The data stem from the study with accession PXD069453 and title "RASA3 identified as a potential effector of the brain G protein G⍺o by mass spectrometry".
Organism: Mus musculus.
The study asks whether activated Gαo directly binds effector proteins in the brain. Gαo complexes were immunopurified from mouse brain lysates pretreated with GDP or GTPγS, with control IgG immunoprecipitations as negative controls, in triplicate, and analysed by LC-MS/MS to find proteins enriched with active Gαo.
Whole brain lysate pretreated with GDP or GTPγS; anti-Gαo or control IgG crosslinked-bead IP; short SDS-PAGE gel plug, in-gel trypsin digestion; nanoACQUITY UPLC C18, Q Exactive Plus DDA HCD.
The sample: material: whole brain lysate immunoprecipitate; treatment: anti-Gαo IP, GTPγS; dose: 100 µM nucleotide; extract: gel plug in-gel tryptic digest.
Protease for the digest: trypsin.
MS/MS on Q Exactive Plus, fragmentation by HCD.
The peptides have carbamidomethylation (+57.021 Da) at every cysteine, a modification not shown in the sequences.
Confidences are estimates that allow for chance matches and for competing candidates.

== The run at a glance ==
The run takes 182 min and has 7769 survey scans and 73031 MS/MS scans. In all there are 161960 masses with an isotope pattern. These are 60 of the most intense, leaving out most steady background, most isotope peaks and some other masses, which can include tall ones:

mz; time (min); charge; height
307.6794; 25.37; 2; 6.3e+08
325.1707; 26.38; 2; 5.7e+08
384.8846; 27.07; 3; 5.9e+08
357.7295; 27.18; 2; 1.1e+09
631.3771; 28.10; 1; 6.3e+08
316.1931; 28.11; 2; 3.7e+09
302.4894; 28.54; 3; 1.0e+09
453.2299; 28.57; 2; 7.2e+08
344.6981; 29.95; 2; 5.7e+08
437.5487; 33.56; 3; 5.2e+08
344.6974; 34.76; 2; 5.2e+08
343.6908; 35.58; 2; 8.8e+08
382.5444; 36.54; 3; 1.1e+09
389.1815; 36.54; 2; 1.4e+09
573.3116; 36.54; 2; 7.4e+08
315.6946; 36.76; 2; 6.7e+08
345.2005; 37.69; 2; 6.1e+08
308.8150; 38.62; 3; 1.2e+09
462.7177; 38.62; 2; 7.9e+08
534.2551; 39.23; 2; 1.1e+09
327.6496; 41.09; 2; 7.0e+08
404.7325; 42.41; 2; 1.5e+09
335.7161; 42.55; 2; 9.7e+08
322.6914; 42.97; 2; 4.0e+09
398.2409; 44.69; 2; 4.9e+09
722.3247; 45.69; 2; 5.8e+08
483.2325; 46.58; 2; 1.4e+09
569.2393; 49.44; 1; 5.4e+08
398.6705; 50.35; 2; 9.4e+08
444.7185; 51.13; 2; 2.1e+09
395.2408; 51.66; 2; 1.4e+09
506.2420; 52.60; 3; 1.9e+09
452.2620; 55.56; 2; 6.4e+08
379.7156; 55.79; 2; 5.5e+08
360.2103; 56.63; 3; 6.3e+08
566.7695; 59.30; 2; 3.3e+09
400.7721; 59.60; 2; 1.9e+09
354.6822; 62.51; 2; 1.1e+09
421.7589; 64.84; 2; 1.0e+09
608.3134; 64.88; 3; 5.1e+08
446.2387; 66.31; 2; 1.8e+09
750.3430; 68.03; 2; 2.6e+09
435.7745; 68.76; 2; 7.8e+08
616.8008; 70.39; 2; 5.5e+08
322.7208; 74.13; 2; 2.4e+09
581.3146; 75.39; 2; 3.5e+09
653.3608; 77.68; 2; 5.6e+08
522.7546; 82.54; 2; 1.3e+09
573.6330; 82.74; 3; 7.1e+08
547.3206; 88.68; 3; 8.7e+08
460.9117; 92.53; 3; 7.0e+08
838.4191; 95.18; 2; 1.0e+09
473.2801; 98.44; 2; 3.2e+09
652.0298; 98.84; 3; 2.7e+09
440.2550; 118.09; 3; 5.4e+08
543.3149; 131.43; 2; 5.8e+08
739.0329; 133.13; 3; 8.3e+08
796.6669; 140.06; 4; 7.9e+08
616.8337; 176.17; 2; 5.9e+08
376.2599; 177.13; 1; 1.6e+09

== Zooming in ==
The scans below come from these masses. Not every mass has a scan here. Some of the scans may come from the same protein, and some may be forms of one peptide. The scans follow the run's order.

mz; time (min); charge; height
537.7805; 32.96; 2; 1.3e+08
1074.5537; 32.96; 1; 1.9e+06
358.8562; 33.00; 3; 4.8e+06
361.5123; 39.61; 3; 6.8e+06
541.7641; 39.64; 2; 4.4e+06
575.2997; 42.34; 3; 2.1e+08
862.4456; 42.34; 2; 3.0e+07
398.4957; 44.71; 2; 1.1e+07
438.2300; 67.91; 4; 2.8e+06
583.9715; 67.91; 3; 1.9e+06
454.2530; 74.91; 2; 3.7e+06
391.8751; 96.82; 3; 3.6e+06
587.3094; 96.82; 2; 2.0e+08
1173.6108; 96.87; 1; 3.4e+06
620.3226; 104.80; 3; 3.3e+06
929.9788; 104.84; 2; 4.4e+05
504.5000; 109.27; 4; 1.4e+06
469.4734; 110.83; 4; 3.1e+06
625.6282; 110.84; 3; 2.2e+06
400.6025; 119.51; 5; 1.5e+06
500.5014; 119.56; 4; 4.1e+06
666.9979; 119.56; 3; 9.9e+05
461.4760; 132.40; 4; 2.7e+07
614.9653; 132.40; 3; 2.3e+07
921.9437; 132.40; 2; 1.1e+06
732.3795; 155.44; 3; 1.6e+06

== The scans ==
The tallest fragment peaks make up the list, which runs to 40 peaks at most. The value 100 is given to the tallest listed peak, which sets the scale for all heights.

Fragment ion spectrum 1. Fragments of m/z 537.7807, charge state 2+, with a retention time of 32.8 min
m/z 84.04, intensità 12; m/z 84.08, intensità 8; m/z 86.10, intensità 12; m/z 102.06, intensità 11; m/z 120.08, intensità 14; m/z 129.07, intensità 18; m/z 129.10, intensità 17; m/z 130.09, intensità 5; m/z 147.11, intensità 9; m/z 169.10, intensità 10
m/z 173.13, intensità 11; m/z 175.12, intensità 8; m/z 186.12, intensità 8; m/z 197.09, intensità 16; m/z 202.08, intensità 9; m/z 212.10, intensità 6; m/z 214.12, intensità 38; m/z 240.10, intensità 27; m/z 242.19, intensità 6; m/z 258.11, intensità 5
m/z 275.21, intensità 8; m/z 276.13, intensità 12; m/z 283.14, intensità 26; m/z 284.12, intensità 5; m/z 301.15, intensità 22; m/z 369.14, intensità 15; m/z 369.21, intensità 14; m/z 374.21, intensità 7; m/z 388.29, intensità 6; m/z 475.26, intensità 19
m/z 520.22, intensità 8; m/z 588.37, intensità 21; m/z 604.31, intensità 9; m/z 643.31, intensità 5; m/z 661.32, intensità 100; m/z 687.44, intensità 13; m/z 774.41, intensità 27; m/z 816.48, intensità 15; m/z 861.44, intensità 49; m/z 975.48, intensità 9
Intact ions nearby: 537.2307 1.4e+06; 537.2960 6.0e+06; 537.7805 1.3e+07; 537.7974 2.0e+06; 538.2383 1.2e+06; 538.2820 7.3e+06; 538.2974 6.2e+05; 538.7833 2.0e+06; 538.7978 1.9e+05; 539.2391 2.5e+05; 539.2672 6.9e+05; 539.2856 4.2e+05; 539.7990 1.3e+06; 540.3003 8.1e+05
Ion assignments: 175.12 = y1+ +R, 374.21 = y3+ +AQ, 475.26 = y4+ +T, 604.31 = y5+ +E, 661.32 = y6+ +G, 774.41 = y7+ +L, 861.44 = y8+ +S, 975.48 = y9+ +N, 214.12 = b2+ +VN, 301.15 = b3+ +S, 643.31 = y6-H2O+, 197.09 = b2-NH3+, 283.14 = b3-H2O+, 284.12 = b3-NH3+, 186.12 = a2+, 202.08 = internal-NS, 84.04 = Imm-E-H2O, 86.10 = Imm-L/I, 102.06 = Imm-E
Top candidate: VNSLGETAQR, probability 0.99
Source protein: Spectrin alpha chain, non-erythrocytic 1 (Sptan1, P16546)
Further peaks fit a co-eluting peptide: EQEVAELKK, 2+, precursor 537.30. Ions: 147.11 = y1+, 258.11 = b2+, 275.21 = y2+, 388.29 = y3+, 588.37 = y5+, 687.44 = y6+, 816.48 = y7+

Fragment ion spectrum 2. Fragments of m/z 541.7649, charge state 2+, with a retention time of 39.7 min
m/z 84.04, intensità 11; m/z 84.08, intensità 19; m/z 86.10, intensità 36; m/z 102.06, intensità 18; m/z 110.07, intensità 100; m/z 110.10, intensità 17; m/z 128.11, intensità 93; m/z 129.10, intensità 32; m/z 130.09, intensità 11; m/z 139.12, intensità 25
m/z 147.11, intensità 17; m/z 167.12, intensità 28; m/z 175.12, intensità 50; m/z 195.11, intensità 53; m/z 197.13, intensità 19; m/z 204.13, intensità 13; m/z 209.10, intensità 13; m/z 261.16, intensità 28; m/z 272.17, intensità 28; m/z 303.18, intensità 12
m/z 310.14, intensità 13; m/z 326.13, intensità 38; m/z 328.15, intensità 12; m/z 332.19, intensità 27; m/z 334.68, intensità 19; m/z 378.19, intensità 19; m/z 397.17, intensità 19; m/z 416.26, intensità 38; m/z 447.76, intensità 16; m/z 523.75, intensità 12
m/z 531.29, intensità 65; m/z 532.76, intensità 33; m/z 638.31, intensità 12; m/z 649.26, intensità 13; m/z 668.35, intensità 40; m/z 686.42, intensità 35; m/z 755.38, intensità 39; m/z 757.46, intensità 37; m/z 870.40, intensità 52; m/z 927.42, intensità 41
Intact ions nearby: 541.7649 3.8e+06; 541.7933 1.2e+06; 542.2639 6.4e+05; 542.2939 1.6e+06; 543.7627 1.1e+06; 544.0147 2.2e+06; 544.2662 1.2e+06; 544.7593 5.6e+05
Ion assignments: 175.12 = y1+ +R, 303.18 = y2+ +Q, 416.26 = y3+ +L, 531.29 = y4+ +D, 668.35 = y5+ +H, 334.68 = y5++, 755.38 = y6+ +S, 378.19 = y6++, 870.40 = y7+ +D, 927.42 = y8+ +G, 328.15 = b3+ +[+42.0106]-LGD, 195.11 = b2-H2O+, 310.14 = b3-H2O+, 397.17 = b4-H2O+, 649.26 = b6-H2O+, 128.11 = a1+, 532.76 = prec-H2O++, 84.04 = Imm-Q-NH3, 86.10 = Imm-L/I, 110.07 = Imm-H
Top candidate: [+42.0106]-LGDSHDLQR, probability 0.90
Source protein: Spectrin alpha chain, non-erythrocytic 1 (Sptan1, P16546)

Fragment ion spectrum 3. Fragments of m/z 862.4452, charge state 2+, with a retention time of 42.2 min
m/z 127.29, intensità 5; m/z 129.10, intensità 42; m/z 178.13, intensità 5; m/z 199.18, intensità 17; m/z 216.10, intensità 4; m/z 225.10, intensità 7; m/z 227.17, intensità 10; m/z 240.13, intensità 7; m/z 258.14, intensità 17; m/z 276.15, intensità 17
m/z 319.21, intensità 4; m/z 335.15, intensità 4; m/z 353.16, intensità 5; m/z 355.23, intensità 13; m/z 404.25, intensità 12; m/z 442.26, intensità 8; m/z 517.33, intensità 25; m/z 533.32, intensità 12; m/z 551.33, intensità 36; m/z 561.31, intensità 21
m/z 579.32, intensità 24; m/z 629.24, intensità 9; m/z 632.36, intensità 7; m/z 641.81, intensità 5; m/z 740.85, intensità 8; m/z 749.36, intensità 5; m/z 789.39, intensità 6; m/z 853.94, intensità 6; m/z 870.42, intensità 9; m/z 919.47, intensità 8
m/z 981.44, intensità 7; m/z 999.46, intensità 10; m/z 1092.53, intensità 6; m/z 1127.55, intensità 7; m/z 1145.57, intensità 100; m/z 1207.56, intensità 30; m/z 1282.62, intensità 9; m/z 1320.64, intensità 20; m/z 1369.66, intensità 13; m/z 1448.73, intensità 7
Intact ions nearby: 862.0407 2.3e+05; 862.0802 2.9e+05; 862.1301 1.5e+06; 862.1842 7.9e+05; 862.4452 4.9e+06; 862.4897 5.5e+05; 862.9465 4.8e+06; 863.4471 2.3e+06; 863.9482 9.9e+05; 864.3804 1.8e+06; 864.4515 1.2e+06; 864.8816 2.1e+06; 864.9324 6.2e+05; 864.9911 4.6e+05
Ion assignments: 276.15 = y2+ +EK, 404.25 = y3+ +K, 517.33 = y4+ +L, 632.36 = y5+ +D, 919.47 = y8+ +SAE, 1145.57 = y10+ +PE, 1282.62 = y11+ +H, 641.81 = y11++, 1369.66 = y12+ +S, 749.36 = y13++ +Q, 227.17 = b2+ +LI, 355.23 = b3+ +Q, 442.26 = b4+ +S, 579.32 = b5+ +H, 1092.53 = b10+, 1207.56 = b11+ +D, 1320.64 = b12+ +L, 1448.73 = b13+ +K, 789.39 = b14++ +E, 129.10 = y1-H2O+, 258.14 = y2-H2O+, 1127.55 = y10-H2O+, 740.85 = y13-NH3++, 561.31 = b5-H2O+, 199.18 = a2+, 551.33 = a5+, 853.94 = prec-NH3++, 216.10 = internal-QS, 225.10 = internal-SH, 335.15 = internal-QSH-H2O, 353.16 = internal-QSH, 629.24 = internal-PESAED
Top candidate: LIQSHPESAEDLKEK, probability 0.99
Source protein: Spectrin alpha chain, non-erythrocytic 1 (Sptan1, P16546)

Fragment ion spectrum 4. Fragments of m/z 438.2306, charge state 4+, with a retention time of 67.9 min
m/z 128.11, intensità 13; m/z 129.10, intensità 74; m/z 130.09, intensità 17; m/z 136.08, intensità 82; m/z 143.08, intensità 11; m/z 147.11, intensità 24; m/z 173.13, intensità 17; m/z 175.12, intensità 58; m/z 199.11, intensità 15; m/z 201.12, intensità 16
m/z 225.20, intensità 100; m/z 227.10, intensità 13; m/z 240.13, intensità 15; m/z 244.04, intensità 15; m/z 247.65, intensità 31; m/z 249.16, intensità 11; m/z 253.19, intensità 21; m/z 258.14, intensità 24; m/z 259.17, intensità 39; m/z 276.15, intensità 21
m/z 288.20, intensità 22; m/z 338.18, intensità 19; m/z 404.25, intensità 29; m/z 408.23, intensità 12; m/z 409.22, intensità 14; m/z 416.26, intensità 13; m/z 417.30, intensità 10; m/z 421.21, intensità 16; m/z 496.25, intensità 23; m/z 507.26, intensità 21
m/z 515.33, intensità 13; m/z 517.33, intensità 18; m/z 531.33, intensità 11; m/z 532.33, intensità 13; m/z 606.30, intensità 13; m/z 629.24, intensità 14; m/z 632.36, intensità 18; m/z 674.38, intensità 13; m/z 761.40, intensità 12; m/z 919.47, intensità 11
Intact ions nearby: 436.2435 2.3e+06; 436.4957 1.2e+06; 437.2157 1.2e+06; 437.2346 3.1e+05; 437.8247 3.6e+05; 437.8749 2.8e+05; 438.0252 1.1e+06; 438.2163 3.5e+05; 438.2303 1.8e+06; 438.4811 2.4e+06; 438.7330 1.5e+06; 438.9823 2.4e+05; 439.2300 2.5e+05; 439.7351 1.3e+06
Against scan 3, this peptide measures about 26.02 Da heavier. Recurring here: scan 3's y2+, y3+, y4+, y5+ and y8+. Shifted by that mass: that scan's b2+ to 253.19.
Ion assignments: 147.11 = y1+ +K, 276.15 = y2+ +E, 404.25 = y3+ +K, 517.33 = y4+ +L, 259.17 = y4++, 632.36 = y5+ +D, 761.40 = y6+ +E, 919.47 = y8+ +SA, 253.19 = b2+ +[+26.0157]-LI, 129.10 = y1-H2O+, 130.09 = y1-NH3+, 258.14 = y2-H2O+, 225.20 = a2+, 629.24 = internal-PESAED
Top candidate: [+26.0157]-LIQSHPESAEDLKEK, probability 0.85
Source protein: Spectrin alpha chain, non-erythrocytic 1 (Sptan1, P16546)

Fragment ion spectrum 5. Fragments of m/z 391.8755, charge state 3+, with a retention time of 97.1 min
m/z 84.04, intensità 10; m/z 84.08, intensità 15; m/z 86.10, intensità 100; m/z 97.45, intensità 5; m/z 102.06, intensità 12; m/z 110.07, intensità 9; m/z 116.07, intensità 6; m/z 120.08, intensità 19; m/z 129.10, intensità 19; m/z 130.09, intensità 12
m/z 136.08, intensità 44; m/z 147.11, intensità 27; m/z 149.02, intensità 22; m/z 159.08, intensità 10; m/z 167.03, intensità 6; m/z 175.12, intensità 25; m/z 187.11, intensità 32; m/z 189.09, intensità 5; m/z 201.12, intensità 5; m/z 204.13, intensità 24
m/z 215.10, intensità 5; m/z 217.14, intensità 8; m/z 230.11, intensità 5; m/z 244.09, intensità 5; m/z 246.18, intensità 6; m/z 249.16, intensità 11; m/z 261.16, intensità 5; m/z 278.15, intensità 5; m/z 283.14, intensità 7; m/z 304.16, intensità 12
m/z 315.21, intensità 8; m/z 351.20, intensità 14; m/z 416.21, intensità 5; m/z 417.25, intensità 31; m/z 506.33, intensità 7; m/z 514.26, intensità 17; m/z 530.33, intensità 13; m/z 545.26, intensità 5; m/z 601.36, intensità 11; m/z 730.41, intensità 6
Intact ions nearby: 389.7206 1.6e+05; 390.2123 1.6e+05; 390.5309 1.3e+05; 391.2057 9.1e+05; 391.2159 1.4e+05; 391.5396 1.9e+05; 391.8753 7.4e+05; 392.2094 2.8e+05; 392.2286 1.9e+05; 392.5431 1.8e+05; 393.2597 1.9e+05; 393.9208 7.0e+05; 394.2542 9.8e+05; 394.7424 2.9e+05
Ion assignments: 175.12 = y1+ +R, 304.16 = y2+ +E, 417.25 = y3+ +L, 530.33 = y4+ +L, 601.36 = y5+ +A, 730.41 = y6+ +E, 215.10 = b2+ +DV, 187.11 = a2+, 230.11 = internal-TGA, 84.04 = Imm-E-H2O, 86.10 = Imm-L/I, 102.06 = Imm-E
Top candidate: DVTGAEALLER, probability 0.99
Source protein: Spectrin alpha chain, non-erythrocytic 1 (Sptan1, P16546)

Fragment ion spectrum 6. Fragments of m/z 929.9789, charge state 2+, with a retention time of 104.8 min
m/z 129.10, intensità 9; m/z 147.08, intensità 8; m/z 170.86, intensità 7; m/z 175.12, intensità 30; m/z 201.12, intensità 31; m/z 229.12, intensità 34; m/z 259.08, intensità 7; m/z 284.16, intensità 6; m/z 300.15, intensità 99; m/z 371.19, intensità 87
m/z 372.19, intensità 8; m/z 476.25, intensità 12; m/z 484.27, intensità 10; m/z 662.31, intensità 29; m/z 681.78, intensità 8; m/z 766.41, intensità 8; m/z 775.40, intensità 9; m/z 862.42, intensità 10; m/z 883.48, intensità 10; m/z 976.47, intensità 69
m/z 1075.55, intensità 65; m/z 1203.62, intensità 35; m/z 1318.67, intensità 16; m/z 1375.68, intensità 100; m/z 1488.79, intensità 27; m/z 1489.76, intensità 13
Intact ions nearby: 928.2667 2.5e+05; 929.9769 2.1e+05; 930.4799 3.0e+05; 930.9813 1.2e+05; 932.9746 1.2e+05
Ion assignments: 175.12 = y1+ +R, 476.25 = y4+ +TAQ[+0.9840], 662.31 = y6+ +GE, 775.40 = y7+ +L, 862.42 = y8+ +S, 976.47 = y9+ +N, 1075.55 = y10+ +V, 1203.62 = y11+ +K, 1318.67 = y12+ +D, 1375.68 = y13+ +G, 1488.79 = y14+ +L, 229.12 = b2+ +DL, 300.15 = b3+ +A, 371.19 = b4+ +A, 484.27 = b5+ +L, 883.48 = b9+, 766.41 = b8-H2O+, 201.12 = a2+
Top candidate: DLAALGDKVNSLGETAQ[+0.9840]R, probability 0.95
Source protein: Spectrin alpha chain, non-erythrocytic 1 (Sptan1, P16546)

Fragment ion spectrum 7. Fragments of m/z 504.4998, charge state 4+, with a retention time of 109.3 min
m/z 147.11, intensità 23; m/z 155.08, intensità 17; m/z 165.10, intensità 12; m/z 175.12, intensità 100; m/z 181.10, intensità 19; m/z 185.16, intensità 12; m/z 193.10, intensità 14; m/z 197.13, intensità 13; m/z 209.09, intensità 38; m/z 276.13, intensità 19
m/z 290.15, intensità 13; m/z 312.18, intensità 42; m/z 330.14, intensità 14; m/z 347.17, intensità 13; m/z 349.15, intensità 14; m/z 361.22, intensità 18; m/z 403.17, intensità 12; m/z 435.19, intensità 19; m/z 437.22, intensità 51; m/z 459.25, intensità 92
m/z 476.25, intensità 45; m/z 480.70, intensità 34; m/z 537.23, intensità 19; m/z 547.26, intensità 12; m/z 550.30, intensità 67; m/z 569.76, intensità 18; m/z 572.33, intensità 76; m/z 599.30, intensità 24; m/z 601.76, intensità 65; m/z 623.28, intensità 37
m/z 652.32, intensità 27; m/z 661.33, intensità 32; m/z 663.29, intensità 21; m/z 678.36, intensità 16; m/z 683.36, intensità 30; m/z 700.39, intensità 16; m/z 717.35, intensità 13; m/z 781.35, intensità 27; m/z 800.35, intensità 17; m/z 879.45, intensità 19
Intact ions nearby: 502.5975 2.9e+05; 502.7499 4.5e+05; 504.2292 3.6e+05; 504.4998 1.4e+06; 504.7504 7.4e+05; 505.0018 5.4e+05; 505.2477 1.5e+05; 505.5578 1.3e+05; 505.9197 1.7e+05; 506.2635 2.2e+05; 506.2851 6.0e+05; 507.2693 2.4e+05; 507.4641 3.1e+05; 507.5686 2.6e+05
Ion assignments: 175.12 = y1+ +R, 312.18 = y2+ +H, 459.25 = y3+ +F, 572.33 = y4+ +L, 700.39 = y5+ +Q, 435.19 = b3+ +RMM[+15.9949], 663.29 = b5+ +LD, 800.35 = b6+ +H, 480.70 = b7++ +C, 537.23 = b8++ +L, 601.76 = b9++ +E, 683.36 = y5-NH3+, 209.09 = b3-H2O++, 599.30 = b5-CH4SO+, 403.17 = internal-CLE
Top candidate: RMM[+15.9949]LDHCLELQLFHR, probability 0.55 / RM[+15.9949]MLDHCLELQLFHR, probability 0.45
Source protein: Spectrin alpha chain, non-erythrocytic 1 (Sptan1, P16546)

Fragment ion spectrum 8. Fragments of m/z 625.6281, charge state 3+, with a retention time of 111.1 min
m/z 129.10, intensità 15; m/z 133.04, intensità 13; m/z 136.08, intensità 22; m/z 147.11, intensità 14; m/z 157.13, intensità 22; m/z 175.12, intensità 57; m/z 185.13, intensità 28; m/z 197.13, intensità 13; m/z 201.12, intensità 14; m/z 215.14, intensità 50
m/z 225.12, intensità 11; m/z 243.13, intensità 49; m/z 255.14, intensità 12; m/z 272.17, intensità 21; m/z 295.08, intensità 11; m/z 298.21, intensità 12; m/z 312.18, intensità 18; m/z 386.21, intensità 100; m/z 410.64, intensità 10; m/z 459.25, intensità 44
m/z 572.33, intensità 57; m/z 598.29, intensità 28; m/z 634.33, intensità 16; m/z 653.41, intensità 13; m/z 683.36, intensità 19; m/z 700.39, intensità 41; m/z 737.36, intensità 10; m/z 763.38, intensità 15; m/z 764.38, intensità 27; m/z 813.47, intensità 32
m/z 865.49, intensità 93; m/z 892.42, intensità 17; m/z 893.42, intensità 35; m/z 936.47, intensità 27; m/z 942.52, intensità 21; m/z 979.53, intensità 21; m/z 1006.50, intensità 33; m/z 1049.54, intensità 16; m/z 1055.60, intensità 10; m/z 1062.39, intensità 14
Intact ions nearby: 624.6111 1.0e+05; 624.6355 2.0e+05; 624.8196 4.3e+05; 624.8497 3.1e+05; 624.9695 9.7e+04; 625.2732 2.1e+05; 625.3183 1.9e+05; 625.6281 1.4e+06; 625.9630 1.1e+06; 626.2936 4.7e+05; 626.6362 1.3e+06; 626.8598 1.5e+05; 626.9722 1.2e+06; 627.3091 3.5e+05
Ion assignments: 175.12 = y1+ +R, 312.18 = y2+ +H, 459.25 = y3+ +F, 572.33 = y4+ +L, 700.39 = y5+ +Q, 813.47 = y6+ +L, 942.52 = y7+ +E, 1055.60 = y8+ +L, 295.08 = b2+ +M[+15.9949]M[+15.9949], 410.64 = b6++, 683.36 = y5-NH3+, 133.04 = Imm-C(cam)
Top candidate: M[+15.9949]M[+15.9949]LDHCLELQLFHR, probability 0.99
Source protein: Spectrin alpha chain, non-erythrocytic 1 (Sptan1, P16546)

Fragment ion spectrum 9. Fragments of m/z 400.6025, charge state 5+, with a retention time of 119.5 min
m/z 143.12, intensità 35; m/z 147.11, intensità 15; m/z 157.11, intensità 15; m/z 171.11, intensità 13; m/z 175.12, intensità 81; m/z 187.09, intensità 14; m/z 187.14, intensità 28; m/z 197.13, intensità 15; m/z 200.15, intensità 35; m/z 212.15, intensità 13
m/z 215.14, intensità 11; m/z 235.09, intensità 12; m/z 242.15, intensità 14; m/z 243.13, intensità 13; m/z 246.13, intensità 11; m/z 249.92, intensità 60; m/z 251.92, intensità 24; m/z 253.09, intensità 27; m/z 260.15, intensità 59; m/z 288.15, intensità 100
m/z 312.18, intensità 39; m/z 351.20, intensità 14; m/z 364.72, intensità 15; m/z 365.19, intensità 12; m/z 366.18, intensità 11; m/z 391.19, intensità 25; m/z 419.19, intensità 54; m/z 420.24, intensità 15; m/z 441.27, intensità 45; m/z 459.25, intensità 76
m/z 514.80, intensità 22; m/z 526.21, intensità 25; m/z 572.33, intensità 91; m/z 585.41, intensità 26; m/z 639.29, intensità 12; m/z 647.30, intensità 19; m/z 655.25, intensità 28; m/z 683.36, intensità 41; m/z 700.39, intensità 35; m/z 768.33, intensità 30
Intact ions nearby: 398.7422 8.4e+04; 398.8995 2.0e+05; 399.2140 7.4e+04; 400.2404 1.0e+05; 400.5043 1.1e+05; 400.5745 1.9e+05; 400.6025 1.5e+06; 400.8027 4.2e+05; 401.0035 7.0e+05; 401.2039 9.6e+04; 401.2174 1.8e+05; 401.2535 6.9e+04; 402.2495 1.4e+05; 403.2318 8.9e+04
Relative to scan 8, the neutral mass is about 124.11 Da heavier. The peaks in common include scan 8's y1+, y2+, y3+, y4+ and y5+. Shifted by that mass: that scan's b2+ to 419.19 (b3+ here).
Ion assignments: 175.12 = y1+ +R, 312.18 = y2+ +H, 459.25 = y3+ +F, 572.33 = y4+ +L, 700.39 = y5+ +Q, 288.15 = b2+ +RM, 419.19 = b3+ +M, 647.30 = b5+ +LD, 157.11 = y1-H2O+, 683.36 = y5-NH3+, 260.15 = a2+, 391.19 = a3+, 242.15 = internal-LQ, 253.09 = internal-DH, 366.18 = internal-LDH, 526.21 = internal-LDHC
Top candidate: RMMLDHCLELQLFHR, probability 0.99
Source protein: Spectrin alpha chain, non-erythrocytic 1 (Sptan1, P16546)

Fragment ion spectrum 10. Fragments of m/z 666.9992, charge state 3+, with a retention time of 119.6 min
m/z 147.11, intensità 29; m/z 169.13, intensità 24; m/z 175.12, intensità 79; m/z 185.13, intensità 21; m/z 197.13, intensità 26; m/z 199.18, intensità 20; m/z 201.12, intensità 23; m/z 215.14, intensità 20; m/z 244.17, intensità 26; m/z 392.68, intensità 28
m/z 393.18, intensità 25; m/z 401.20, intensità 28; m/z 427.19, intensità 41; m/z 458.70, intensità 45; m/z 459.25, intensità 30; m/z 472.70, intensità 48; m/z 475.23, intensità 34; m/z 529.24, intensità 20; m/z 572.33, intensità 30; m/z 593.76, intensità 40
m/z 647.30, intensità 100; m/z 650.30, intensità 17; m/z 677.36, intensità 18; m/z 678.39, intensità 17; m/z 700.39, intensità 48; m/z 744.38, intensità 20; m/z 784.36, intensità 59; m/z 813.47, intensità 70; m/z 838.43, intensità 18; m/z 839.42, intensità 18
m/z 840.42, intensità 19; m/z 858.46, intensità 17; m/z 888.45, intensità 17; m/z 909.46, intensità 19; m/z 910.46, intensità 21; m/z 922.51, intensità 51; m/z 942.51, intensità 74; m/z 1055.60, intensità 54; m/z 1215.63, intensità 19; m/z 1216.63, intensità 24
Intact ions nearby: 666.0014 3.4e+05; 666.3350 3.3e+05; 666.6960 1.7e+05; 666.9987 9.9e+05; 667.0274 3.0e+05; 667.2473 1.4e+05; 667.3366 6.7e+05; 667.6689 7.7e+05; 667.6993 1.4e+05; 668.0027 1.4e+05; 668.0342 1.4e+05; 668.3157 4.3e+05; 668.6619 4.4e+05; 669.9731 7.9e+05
The same neutral mass as scan 9, at another charge and at about the same time. Recurring here: that scan's b5+, y1+, y4+ and y5+.
Ion assignments: 175.12 = y1+ +R, 572.33 = y4+ +LFH, 700.39 = y5+ +Q, 813.47 = y6+ +L, 942.51 = y7+ +E, 1055.60 = y8+ +L, 1215.63 = y9+ +C, 647.30 = b5+, 784.36 = b6+ +H, 392.68 = b6++, 472.70 = b7++ +C, 529.24 = b8++ +L, 593.76 = b9++ +E, 650.30 = b10++ +L, 1216.63 = y9+ M+1
Top candidate: RMMLDHCLELQLFHR, probability 0.99
Source protein: Spectrin alpha chain, non-erythrocytic 1 (Sptan1, P16546)

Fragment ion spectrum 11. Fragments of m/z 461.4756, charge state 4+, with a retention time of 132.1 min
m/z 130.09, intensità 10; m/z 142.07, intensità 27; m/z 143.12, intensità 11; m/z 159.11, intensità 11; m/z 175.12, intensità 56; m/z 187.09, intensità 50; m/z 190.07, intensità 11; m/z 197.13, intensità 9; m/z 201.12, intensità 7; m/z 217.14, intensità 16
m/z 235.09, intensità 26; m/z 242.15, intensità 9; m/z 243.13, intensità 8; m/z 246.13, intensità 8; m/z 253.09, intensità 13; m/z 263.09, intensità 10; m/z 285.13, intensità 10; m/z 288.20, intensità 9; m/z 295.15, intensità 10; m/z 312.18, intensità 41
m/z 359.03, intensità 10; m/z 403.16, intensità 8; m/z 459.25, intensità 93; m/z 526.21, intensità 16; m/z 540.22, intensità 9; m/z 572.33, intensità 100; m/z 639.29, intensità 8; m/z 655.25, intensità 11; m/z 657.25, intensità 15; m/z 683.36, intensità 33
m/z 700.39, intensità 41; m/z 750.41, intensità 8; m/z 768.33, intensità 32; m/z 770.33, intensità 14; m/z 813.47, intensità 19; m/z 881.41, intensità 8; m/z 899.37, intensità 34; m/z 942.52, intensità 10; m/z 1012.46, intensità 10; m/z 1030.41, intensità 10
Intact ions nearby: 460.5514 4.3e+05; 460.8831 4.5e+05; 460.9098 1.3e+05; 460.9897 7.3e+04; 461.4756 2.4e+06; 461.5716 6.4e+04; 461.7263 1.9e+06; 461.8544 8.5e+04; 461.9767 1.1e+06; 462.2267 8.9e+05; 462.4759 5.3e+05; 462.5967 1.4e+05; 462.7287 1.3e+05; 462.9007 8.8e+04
Compared with scan 8, the neutral mass is about 31.99 Da lighter. Recurring here: scan 8's y1+, y2+, y3+, y4+, y5+, y6+ and y7+. Shifted by that mass: that scan's b2+ to 263.09.
Ion assignments: 175.12 = y1+ +R, 312.18 = y2+ +H, 459.25 = y3+ +F, 572.33 = y4+ +L, 700.39 = y5+ +Q, 813.47 = y6+ +L, 942.52 = y7+ +E, 263.09 = b2+ +MM, 1030.41 = b8+, 295.15 = y2-NH3+, 683.36 = y5-NH3+, 235.09 = a2+, 242.15 = internal-LQ, 243.13 = internal-LE, 253.09 = internal-DH, 285.13 = internal-FH, 403.16 = internal-CLE, 526.21 = internal-LDHC, 540.22 = internal-HCLE
Top candidate: MMLDHCLELQLFHR, probability 0.99
Source protein: Spectrin alpha chain, non-erythrocytic 1 (Sptan1, P16546)

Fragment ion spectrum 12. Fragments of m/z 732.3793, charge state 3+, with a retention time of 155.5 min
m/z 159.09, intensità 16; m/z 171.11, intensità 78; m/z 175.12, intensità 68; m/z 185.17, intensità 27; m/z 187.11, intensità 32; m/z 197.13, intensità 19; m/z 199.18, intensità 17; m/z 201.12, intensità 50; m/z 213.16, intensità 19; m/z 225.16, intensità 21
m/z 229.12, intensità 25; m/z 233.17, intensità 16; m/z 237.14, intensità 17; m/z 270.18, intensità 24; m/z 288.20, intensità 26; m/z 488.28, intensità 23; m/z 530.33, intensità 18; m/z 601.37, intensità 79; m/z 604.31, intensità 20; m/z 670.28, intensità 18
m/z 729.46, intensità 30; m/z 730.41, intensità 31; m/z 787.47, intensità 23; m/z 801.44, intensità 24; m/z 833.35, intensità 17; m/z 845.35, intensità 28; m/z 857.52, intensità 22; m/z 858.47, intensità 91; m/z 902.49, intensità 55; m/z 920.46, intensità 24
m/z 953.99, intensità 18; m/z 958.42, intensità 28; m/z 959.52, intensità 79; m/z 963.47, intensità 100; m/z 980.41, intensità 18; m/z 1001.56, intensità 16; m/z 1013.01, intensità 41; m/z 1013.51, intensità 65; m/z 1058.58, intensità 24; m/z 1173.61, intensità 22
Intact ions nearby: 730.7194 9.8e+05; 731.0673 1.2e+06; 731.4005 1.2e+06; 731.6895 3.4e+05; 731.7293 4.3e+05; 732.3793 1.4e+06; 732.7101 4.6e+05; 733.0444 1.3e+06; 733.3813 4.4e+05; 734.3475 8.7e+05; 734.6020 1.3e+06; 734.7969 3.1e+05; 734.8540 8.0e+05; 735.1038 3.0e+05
Compared with scan 5, the neutral mass is about 1021.51 Da heavier. Shared peaks include that scan's y1+, y4+, y5+ and y6+.
Ion assignments: 175.12 = y1+ +R, 530.33 = y4+ +LLE, 601.37 = y5+ +A, 730.41 = y6+ +E, 801.44 = y7+ +A, 858.47 = y8+ +G, 959.52 = y9+ +T, 1058.58 = y10+ +V, 1173.61 = y11+ +D, 963.47 = y18++, 1013.01 = y19++ +V, 171.11 = b2+ +GL, 270.18 = b3+ +V, 185.17 = internal-LV-CO, 187.11 = internal-VS, 201.12 = internal-VT, 213.16 = internal-LV, 1013.51 = y19++ M+1
Top candidate: GLVSSDELAKDVTGAEALLER plus a sodium ion in place of a proton (+21.982 Da), site not determined, probability 0.90
Source protein: Spectrin alpha chain, non-erythrocytic 1 (Sptan1, P16546)

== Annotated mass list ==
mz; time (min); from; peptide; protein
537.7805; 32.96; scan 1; VNSLGETAQR; Sptan1
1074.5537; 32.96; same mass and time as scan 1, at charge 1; VNSLGETAQR; Sptan1
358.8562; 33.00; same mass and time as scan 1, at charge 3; VNSLGETAQR; Sptan1
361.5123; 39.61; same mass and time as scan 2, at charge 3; [+42.0106]-LGDSHDLQR; Sptan1
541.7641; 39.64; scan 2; [+42.0106]-LGDSHDLQR; Sptan1
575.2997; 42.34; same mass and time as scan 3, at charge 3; LIQSHPESAEDLKEK; Sptan1
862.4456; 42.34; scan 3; LIQSHPESAEDLKEK; Sptan1
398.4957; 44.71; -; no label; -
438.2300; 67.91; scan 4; [+26.0157]-LIQSHPESAEDLKEK; Sptan1
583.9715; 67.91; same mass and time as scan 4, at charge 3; [+26.0157]-LIQSHPESAEDLKEK; Sptan1
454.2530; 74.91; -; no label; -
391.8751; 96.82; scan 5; DVTGAEALLER; Sptan1
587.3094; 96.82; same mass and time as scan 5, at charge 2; DVTGAEALLER; Sptan1
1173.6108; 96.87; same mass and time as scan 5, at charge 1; DVTGAEALLER; Sptan1
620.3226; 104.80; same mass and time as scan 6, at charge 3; DLAALGDKVNSLGETAQ[+0.9840]R; Sptan1
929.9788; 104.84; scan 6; DLAALGDKVNSLGETAQ[+0.9840]R; Sptan1
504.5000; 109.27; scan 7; RMM[+15.9949]LDHCLELQLFHR (site uncertain); Sptan1
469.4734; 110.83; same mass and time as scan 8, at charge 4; M[+15.9949]M[+15.9949]LDHCLELQLFHR; Sptan1
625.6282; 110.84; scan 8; M[+15.9949]M[+15.9949]LDHCLELQLFHR; Sptan1
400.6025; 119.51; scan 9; RMMLDHCLELQLFHR; Sptan1
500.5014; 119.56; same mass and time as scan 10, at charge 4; RMMLDHCLELQLFHR; Sptan1
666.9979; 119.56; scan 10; RMMLDHCLELQLFHR; Sptan1
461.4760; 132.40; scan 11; MMLDHCLELQLFHR; Sptan1
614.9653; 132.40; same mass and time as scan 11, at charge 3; MMLDHCLELQLFHR; Sptan1
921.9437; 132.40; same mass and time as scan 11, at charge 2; MMLDHCLELQLFHR; Sptan1
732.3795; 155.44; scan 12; GLVSSDELAKDVTGAEALLER plus a sodium ion in place of a proton (+21.982 Da), site not determined; Sptan1

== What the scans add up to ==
- Scans 1, 2, 3, 4, 5, 6, 7, 8, 9, 10, 11 and 12: 8 peptides of Spectrin alpha chain, non-erythrocytic 1 (Sptan1, P16546). These scans cover residues 1281-1313, 1335-1343, 1360-1380 and 1438-1452 of its 2472 residues.